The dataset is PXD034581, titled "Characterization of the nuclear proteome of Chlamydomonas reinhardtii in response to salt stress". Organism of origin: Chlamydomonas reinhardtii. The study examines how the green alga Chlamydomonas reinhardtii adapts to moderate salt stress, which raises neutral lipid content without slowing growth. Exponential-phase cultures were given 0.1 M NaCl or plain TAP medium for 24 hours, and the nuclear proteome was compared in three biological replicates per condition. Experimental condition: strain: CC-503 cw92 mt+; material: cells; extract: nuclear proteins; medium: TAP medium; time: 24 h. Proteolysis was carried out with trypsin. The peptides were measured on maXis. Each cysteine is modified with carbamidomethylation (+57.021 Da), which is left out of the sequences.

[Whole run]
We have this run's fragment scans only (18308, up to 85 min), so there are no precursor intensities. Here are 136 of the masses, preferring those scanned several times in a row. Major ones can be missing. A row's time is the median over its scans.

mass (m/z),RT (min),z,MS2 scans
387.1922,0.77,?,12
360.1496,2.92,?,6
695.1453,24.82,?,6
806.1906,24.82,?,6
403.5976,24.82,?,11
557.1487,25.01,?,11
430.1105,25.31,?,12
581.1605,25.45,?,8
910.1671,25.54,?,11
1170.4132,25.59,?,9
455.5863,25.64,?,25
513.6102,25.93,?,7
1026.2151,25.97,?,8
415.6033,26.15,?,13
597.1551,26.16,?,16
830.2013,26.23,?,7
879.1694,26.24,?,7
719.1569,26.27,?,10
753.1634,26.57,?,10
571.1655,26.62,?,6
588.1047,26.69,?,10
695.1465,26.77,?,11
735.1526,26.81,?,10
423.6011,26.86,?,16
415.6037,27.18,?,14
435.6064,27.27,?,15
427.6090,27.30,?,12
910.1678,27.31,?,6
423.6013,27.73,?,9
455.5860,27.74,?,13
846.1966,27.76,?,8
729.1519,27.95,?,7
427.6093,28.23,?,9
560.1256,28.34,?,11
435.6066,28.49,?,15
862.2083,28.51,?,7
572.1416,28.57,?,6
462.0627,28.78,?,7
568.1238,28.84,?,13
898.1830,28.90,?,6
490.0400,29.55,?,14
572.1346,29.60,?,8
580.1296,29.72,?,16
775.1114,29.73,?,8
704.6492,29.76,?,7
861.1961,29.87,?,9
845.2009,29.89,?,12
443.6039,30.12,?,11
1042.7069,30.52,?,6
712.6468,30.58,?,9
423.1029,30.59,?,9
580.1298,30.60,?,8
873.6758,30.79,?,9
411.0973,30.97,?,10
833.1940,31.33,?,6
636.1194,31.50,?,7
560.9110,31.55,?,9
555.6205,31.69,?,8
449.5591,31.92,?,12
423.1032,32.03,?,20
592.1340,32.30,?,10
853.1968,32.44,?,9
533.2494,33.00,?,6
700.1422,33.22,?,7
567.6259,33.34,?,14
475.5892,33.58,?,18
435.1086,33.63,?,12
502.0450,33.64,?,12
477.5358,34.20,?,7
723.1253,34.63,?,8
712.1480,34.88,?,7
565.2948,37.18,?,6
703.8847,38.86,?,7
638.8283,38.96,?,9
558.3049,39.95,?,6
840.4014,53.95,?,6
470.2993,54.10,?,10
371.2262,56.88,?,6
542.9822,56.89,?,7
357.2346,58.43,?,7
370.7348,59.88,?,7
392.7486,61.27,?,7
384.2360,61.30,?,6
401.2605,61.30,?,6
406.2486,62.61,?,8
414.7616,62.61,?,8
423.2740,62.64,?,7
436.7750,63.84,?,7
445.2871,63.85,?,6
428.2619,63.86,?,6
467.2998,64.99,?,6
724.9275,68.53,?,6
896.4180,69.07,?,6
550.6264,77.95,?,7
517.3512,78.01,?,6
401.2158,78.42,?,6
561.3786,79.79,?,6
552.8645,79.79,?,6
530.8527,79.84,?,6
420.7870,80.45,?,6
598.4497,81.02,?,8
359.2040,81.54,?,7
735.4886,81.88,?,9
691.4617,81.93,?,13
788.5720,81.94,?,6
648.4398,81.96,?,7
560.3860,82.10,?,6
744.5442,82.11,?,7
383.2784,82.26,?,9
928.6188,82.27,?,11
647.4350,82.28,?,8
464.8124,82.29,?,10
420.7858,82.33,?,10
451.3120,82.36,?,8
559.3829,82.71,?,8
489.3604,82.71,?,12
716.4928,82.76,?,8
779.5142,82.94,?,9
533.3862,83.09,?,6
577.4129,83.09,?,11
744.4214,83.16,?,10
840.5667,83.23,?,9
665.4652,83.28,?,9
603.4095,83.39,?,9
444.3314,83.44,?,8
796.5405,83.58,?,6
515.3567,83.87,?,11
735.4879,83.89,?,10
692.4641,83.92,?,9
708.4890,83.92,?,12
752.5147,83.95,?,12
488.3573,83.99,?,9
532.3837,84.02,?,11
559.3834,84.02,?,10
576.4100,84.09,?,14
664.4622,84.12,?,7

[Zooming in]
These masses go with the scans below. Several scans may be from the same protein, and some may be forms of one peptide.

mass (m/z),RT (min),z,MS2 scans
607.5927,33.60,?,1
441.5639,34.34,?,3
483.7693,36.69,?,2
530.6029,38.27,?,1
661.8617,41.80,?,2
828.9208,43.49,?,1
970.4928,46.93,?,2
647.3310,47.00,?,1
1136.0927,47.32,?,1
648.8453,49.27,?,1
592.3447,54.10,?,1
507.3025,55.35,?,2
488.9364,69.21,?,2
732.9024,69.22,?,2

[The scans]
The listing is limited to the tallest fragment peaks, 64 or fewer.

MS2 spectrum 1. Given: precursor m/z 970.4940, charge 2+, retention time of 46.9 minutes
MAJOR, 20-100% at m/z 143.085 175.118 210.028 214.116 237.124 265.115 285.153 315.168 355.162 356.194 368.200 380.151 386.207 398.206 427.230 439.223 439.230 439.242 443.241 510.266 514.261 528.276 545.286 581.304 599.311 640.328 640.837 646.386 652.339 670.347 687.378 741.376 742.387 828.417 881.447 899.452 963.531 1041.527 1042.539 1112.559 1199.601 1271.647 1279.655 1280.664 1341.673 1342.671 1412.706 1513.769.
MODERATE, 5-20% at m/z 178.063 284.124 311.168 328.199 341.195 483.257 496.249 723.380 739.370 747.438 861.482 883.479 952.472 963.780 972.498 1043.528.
Assignment: AAAAAATAAASAAAPDAAVAAER (confident)
Source protein: Uncharacterized protein (CHLRE_11g467757v5, A0A2K3D7X7)
Labelled peaks: 175.118 [y1] | 214.116 [b3] | 284.124 [int. APD] | 285.153 [b4] | 311.168 [int. AAAP] | 355.162 [int. AAPD] | 356.194 [b5] | 427.230 [b6] | 510.266 [b7-H2O] | 528.276 [b7] | 581.304 [b8-H2O] | 599.311 [b8] | 652.339 [b9-H2O] | 670.347 [b9] | 687.378 [y7] | 723.380 [b10-H2O] | 741.376 [b10] | 828.417 [b11] | 881.447 [b12-H2O] | 899.452 [b12] | 952.472 [b13-H2O] | 1041.527 [b14] | 1042.539 [b14 M+1] | 1112.559 [y12] | 1199.601 [y13] | 1341.673 [y15] | 1342.671 [y15 M+1] | 1412.706 [y16] | 1513.769 [y17]

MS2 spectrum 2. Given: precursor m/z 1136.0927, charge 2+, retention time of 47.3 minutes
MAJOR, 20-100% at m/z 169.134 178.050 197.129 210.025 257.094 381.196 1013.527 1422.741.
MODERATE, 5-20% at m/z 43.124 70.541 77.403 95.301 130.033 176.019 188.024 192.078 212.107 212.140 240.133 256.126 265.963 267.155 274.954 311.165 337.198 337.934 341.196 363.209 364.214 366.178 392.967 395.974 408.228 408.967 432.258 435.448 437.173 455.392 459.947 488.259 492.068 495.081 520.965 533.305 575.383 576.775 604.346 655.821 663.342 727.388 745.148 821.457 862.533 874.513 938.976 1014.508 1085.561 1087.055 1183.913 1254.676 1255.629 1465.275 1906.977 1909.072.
Assignment: VPPAPAAGTSPAAVAGAASPAAAGGGAR (fairly confident)
Source protein: Uncharacterized protein (CHLRE_11g467757v5, A0A2K3D7X7)
Labelled peaks: 169.134 [a2] | 197.129 [b2] | 240.133 [int. APA] | 408.228 [int. PAPAA] | 488.259 [y6] | 533.305 [b6] | 604.346 [b7] | 663.342 [y17^2] | 727.388 [y9] | 1013.527 [y13] | 1254.676 [y16] | 1422.741 [y18] | 1906.977 [y24]

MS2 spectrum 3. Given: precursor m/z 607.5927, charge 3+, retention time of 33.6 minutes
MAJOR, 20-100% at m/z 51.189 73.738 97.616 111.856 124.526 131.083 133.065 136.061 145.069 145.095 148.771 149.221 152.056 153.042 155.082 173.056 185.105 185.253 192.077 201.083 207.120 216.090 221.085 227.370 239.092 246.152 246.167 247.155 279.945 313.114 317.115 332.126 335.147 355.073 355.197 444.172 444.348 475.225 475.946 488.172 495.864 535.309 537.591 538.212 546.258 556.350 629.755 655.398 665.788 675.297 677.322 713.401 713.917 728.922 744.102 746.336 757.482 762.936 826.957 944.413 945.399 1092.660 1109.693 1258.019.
Assignment: KQEADGDAEMAEAGGDAR (fairly confident)
Source protein: Uncharacterized protein (CHLRE_11g467757v5, A0A2K3D7X7)
Labelled peaks: 246.152 [y2] | 475.225 [y5] | 538.212 [b10^2] | 546.258 [y6] | 629.755 [b12-NH3^2] | 675.297 [y7] | 746.336 [y8] | 944.413 [b9]

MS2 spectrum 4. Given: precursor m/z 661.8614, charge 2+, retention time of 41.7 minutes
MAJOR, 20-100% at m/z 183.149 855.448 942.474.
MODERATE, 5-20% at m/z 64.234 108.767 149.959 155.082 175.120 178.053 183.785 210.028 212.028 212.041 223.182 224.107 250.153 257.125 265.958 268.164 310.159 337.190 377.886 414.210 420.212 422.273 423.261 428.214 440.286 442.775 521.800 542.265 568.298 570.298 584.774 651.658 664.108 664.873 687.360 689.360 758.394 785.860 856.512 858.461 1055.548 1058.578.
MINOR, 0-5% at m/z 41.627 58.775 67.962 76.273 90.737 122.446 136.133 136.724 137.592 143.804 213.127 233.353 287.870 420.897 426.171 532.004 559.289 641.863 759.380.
Assignment: LGPLSPAQQQQR (confident)
Source protein: Uncharacterized protein (CHLRE_11g467757v5, A0A2K3D7X7)
Labelled peaks: 175.120 [y1] | 250.153 [b3-H2O] | 268.164 [b3] | 414.210 [y3-NH3] | 542.265 [y4-NH3] | 559.289 [y4] | 568.298 [y10-NH3^2] | 687.360 [y5] | 758.394 [y6] | 855.448 [y7] | 942.474 [y8] | 1055.548 [y9]

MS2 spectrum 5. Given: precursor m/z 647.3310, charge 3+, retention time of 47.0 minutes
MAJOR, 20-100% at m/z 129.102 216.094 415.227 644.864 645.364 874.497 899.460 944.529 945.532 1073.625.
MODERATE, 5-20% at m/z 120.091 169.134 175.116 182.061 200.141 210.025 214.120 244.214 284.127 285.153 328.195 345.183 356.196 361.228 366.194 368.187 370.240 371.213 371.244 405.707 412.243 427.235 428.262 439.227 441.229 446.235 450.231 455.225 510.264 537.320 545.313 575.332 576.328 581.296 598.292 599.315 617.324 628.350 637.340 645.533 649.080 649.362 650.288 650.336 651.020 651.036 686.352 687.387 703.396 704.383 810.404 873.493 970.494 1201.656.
Same neutral mass as scan 1, in a different charge state and at about the same time. The peaks in common include scan 1's b3, b4, b5, b6, b8, b12, y1 and y7.
Assignment: AAAAAATAAASAAAPDAAVAAER (confident)
Source protein: Uncharacterized protein (CHLRE_11g467757v5, A0A2K3D7X7)
Labelled peaks: 175.116 [y1] | 214.120 [b3] | 284.127 [int. APD] | 285.153 [b4] | 356.196 [b5] | 427.235 [b6] | 441.229 [y9-H2O^2] | 446.235 [y4] | 450.231 [y9^2] | 510.264 [b7-H2O] | 545.313 [y5] | 581.296 [b8-H2O] | 599.315 [b8] | 687.387 [y7] | 810.404 [b11-H2O] | 899.460 [b12] | 970.494 [b13]

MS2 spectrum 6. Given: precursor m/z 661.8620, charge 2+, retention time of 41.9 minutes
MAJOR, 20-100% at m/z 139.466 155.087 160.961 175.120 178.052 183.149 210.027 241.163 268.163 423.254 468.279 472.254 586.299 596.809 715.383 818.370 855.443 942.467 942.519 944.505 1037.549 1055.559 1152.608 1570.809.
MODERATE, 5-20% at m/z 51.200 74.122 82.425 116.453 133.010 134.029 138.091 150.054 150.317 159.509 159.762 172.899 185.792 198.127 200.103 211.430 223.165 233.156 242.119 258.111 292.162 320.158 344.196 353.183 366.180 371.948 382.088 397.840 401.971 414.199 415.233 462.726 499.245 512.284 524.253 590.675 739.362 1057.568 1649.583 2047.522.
The same precursor as scan 4 and at about the same time. The peaks in common include that scan's b3, y1, y7, y8 and y9.
Assignment: LGPLSPAQQQQR (fairly confident)
Source protein: Uncharacterized protein (CHLRE_11g467757v5, A0A2K3D7X7)
Labelled peaks: 175.120 [y1] | 268.163 [b3] | 468.279 [b5] | 596.809 [y11-NH3^2] | 855.443 [y7] | 942.467 [y8] | 1037.549 [y9-H2O] | 1055.559 [y9] | 1152.608 [y10]

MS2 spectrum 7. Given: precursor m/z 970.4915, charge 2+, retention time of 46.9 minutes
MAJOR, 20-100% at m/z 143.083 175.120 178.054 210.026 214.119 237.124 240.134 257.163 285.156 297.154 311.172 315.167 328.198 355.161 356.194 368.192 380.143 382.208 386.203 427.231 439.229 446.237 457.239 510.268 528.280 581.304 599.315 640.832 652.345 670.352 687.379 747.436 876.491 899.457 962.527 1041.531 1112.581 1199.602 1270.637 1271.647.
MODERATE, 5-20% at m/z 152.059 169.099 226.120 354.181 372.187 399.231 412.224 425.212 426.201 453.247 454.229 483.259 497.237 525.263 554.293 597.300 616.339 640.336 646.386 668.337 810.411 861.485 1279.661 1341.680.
Same neutral mass as scan 5, at another charge and at about the same time. Shared peaks include scan 5's b4, b5, b6, b8, b12, y1, y4 and y7.
Assignment: AAAAAATAAASAAAPDAAVAAER (confident)
Source protein: Uncharacterized protein (CHLRE_11g467757v5, A0A2K3D7X7)
Labelled peaks: 143.083 [b2] | 169.099 [int. AP] | 175.120 [y1] | 214.119 [b3] | 240.134 [int. AAP] | 257.163 [a4] | 285.156 [b4] | 311.172 [int. AAAP] | 315.167 [int. AAAT] | 328.198 [a5] | 355.161 [int. AAPD] | 356.194 [b5] | 427.231 [b6] | 446.237 [y4] | 454.229 [int. PDAAV] | 510.268 [b7-H2O] | 528.280 [b7] | 581.304 [b8-H2O] | 599.315 [b8] | 616.339 [y6] | 652.345 [b9-H2O] | 670.352 [b9] | 687.379 [y7] | 810.411 [b11-H2O] | 899.457 [b12] | 1041.531 [b14] | 1112.581 [y12] | 1199.602 [y13] | 1270.637 [y14] | 1271.647 [y14 M+1] | 1341.680 [y15]

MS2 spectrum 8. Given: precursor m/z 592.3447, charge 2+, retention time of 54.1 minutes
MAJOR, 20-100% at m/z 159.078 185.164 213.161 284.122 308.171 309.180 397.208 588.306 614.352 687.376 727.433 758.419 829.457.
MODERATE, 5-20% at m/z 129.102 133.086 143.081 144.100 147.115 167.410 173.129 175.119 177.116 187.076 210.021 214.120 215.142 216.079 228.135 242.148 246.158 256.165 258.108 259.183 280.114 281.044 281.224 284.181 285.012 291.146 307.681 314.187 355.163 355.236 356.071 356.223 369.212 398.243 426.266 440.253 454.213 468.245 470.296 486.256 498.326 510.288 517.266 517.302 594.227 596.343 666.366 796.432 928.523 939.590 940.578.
Assignment: AALVAAVAAAEAR (fairly confident)
Source protein: Uncharacterized protein (CHLRE_11g467757v5, A0A2K3D7X7)
Labelled peaks: 143.081 [b2] | 175.119 [y1] | 214.120 [int. AAA] | 242.148 [int. VAA] | 246.158 [y2] | 256.165 [b3] | 355.236 [b4] | 426.266 [b5] | 517.266 [y5] | 588.306 [y6] | 687.376 [y7] | 758.419 [y8] | 829.457 [y9] | 928.523 [y10]

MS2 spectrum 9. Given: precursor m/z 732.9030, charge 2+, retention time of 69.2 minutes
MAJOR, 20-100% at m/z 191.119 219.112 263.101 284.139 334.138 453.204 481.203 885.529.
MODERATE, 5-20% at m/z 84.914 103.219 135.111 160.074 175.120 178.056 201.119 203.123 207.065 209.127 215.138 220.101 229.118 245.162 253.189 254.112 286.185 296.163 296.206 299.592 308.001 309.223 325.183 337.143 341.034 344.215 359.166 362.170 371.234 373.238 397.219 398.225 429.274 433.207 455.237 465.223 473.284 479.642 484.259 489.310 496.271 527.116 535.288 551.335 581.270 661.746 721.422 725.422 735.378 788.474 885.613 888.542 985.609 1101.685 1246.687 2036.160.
Assignment: AFDFVPWISVKR (confident)
Source protein: Uncharacterized protein (CHLRE_11g467757v5, A0A2K3D7X7)
Labelled peaks: 175.120 [y1] | 191.119 [a2] | 219.112 [b2] | 286.185 [y2-NH3] | 334.138 [b3] | 362.170 [int. DFV] | 397.219 [int. PWI] | 481.203 [b4] | 489.310 [y4] | 788.474 [y6] | 885.529 [y7] | 1246.687 [y10]

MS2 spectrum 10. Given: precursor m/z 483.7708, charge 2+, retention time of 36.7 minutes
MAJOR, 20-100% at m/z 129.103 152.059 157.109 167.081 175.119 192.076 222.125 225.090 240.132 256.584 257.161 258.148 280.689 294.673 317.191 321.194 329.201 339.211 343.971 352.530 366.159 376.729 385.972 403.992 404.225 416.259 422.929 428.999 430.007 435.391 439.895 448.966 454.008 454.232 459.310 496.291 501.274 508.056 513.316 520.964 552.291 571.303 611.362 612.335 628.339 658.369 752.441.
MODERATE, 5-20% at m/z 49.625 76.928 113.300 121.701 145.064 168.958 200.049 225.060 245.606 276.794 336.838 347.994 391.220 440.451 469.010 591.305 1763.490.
Assignment: (pyro)-QKVDPVAAR (confident)
Source protein: Uncharacterized protein (CHLRE_11g467757v5, A0A2K3D7X7)
Labelled peaks: 157.109 [y1-H2O] | 175.119 [y1] | 222.125 [b2-H2O] | 240.132 [b2] | 257.161 [y5^2] | 317.191 [y3] | 321.194 [b3-H2O] | 416.259 [y4] | 454.232 [b4] | 496.291 [y5-NH3] | 513.316 [y5] | 628.339 [y6]

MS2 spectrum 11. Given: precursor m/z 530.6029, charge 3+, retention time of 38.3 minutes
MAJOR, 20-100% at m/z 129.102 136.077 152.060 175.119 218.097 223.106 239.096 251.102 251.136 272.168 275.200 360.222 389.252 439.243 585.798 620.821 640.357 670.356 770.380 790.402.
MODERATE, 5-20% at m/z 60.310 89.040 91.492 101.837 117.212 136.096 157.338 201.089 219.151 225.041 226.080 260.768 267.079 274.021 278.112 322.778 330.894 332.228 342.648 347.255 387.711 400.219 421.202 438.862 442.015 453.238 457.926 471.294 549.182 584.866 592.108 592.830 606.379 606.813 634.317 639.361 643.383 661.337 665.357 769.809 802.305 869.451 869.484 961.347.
Assignment: SYVAGDKVMSYGGKK (confident)
Source protein: Uncharacterized protein (CHLRE_11g467757v5, A0A2K3D7X7)
Labelled peaks: 129.102 [y1-H2O] | 136.077 [immonium Y] | 223.106 [a2] | 251.102 [b2] | 278.112 [int. YGG] | 332.228 [y3] | 389.252 [y4] | 400.219 [int. GDKV] | 421.202 [b4] | 620.821 [y12^2] | 670.356 [y13^2] | 770.380 [y7] | 869.451 [y8]

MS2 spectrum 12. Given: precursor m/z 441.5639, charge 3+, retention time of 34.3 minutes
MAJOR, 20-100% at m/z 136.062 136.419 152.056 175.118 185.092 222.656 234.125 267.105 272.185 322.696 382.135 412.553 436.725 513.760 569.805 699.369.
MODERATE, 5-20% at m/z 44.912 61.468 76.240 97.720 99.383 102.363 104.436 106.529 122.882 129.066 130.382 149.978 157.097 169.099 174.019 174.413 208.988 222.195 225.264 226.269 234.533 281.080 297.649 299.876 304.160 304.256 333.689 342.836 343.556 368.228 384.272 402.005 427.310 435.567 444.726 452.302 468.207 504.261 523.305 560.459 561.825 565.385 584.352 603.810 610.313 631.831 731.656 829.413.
Assignment: SPLHEDAELRR (confident)
Source protein: Uncharacterized protein (CHLRE_11g467757v5, A0A2K3D7X7)
Labelled peaks: 157.097 [a2] | 175.118 [y1] | 185.092 [b2] | 222.656 [y3^2] | 322.696 [y5^2] | 412.553 [y10^3] | 435.567 [parent-H2O^3] | 444.726 [y7^2] | 504.261 [y8-H2O^2] | 569.805 [y9^2]

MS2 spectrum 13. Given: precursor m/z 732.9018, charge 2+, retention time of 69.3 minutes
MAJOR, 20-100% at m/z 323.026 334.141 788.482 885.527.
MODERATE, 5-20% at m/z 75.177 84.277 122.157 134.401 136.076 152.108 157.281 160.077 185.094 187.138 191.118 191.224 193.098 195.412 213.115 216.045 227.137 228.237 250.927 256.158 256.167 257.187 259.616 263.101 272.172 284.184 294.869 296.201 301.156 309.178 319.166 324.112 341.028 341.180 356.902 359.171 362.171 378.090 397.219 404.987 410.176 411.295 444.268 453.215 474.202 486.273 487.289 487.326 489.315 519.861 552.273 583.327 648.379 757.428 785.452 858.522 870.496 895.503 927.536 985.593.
Same precursor as scan 9 and at about the same time. The peaks in common include scan 9's b3, y4, y6 and y7.
Assignment: AFDFVPWISVKR (fairly confident)
Source protein: Uncharacterized protein (CHLRE_11g467757v5, A0A2K3D7X7)
Labelled peaks: 191.118 [a2] | 334.141 [b3] | 362.171 [int. DFV] | 486.273 [int. WISV] | 489.315 [y4] | 583.327 [int. PWISV] | 788.482 [y6] | 885.527 [y7]

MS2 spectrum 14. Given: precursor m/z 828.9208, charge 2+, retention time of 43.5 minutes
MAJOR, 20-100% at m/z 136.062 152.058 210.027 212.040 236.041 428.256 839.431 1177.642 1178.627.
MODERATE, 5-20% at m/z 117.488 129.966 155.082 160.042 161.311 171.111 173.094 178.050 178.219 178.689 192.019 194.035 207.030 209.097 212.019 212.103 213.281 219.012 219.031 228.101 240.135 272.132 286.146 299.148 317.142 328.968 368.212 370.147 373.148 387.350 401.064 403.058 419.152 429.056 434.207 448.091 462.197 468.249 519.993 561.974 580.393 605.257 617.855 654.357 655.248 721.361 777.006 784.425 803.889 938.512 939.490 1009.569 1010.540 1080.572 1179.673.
Assignment: ATGSYPAAVGQPEPVGR (confident)
Source protein: Uncharacterized protein (CHLRE_06g283250v5, A8J253)
Labelled peaks: 155.082 [b2-H2O] | 173.094 [b2] | 212.103 [b3-H2O] | 240.135 [int. PAA] | 317.142 [b4] | 428.256 [y4] | 462.197 [b5-H2O] | 654.357 [y6] | 839.431 [y8] | 938.512 [y9] | 1080.572 [y11] | 1177.642 [y12]

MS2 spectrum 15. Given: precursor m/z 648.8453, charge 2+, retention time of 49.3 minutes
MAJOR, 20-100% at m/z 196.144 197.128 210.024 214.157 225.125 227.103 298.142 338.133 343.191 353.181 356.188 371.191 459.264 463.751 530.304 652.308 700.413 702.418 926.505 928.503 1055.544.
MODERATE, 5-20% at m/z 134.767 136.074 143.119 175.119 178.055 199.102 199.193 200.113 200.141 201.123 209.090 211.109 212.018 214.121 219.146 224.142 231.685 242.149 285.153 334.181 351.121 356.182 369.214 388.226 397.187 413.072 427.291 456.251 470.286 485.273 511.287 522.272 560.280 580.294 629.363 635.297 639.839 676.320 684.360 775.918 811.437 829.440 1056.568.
Assignment: QLEPEAVAAAAAR (confident)
Source protein: Uncharacterized protein (CHLRE_11g467757v5, A0A2K3D7X7)
Labelled peaks: 175.119 [y1] | 209.090 [int. EP-H2O] | 214.157 [a2] | 224.142 [b2-H2O] | 225.125 [b2-NH3] | 227.103 [int. EP] | 242.149 [b2] | 285.153 [int. AAAA] | 343.191 [a3] | 353.181 [b3-H2O] | 371.191 [b3] | 388.226 [y4] | 459.264 [y5] | 463.751 [y10^2] | 530.304 [y6] | 629.363 [y7] | 639.839 [parent-H2O^2] | 700.413 [y8] | 811.437 [y9-H2O] | 829.440 [y9] | 926.505 [y10] | 1055.544 [y11]

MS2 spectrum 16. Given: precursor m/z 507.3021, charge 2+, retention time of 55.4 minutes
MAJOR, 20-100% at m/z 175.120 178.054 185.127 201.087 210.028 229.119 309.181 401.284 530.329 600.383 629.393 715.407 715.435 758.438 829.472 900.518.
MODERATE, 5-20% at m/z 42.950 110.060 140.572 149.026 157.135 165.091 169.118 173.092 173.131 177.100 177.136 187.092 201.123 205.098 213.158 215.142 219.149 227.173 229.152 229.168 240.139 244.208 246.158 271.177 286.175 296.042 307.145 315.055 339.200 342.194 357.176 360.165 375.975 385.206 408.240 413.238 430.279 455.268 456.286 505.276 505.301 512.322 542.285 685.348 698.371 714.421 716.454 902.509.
Assignment: LAAEVELLR (confident)
Source protein: Uncharacterized protein (CHLRE_11g467757v5, A0A2K3D7X7)
Labelled peaks: 157.135 [a2] | 173.092 [int. AE-CO] | 175.120 [y1] | 185.127 [b2] | 201.087 [int. AE] | 201.123 [int. EV-CO] | 227.173 [int. LL] | 229.119 [int. EV] | 271.177 [y2-NH3] | 385.206 [b4] | 401.284 [y3] | 512.322 [y4-H2O] | 530.329 [y4] | 629.393 [y5] | 758.438 [y6] | 829.472 [y7] | 900.518 [y8]

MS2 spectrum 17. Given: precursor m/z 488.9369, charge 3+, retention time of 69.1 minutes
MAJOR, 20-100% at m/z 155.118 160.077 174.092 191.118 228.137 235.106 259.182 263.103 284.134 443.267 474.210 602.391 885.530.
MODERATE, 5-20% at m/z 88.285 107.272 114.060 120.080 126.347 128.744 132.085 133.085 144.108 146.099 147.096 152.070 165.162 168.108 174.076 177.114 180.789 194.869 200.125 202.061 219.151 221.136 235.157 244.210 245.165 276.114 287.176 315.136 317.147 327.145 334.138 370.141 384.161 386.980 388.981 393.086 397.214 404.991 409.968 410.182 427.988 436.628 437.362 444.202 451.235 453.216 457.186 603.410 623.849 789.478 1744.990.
Assignment: AFDFVPWISVKR (fairly confident)
Source protein: Uncharacterized protein (CHLRE_11g467757v5, A0A2K3D7X7)
Labelled peaks: 120.080 [immonium F] | 191.118 [a2] | 334.138 [b3] | 443.267 [y7^2] | 602.391 [y5] | 623.849 [y10^2] | 885.530 [y7]

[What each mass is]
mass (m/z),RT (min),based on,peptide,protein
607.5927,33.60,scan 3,KQEADGDAEMAEAGGDAR,Uncharacterized protein (A0A2K3D7X7)
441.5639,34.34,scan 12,SPLHEDAELRR,Uncharacterized protein (A0A2K3D7X7)
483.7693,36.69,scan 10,(pyro)-QKVDPVAAR,Uncharacterized protein (A0A2K3D7X7)
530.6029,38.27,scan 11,SYVAGDKVMSYGGKK,Uncharacterized protein (A0A2K3D7X7)
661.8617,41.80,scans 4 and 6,LGPLSPAQQQQR,Uncharacterized protein (A0A2K3D7X7)
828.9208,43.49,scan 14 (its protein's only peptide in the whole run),ATGSYPAAVGQPEPVGR,Uncharacterized protein (A8J253) (rests on one peptide)
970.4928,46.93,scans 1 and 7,AAAAAATAAASAAAPDAAVAAER,Uncharacterized protein (A0A2K3D7X7)
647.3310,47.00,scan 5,AAAAAATAAASAAAPDAAVAAER,Uncharacterized protein (A0A2K3D7X7)
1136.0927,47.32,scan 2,VPPAPAAGTSPAAVAGAASPAAAGGGAR,Uncharacterized protein (A0A2K3D7X7)
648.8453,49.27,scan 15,QLEPEAVAAAAAR,Uncharacterized protein (A0A2K3D7X7)
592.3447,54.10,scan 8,AALVAAVAAAEAR,Uncharacterized protein (A0A2K3D7X7)
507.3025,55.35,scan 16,LAAEVELLR,Uncharacterized protein (A0A2K3D7X7)
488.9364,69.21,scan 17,AFDFVPWISVKR,Uncharacterized protein (A0A2K3D7X7)
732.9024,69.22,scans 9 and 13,AFDFVPWISVKR,Uncharacterized protein (A0A2K3D7X7)

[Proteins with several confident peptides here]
- Scans 1, 2, 3, 4, 5, 6, 7, 8, 9, 10, 11, 12, 13, 15, 16 and 17: 11 peptides of Uncharacterized protein (CHLRE_11g467757v5, A0A2K3D7X7). These scans cover residues 218-240, 339-347, 349-361, 365-388, 474-486, 578-589, 638-649, 659-676, 748-758 and 855-882 of its 2943 residues.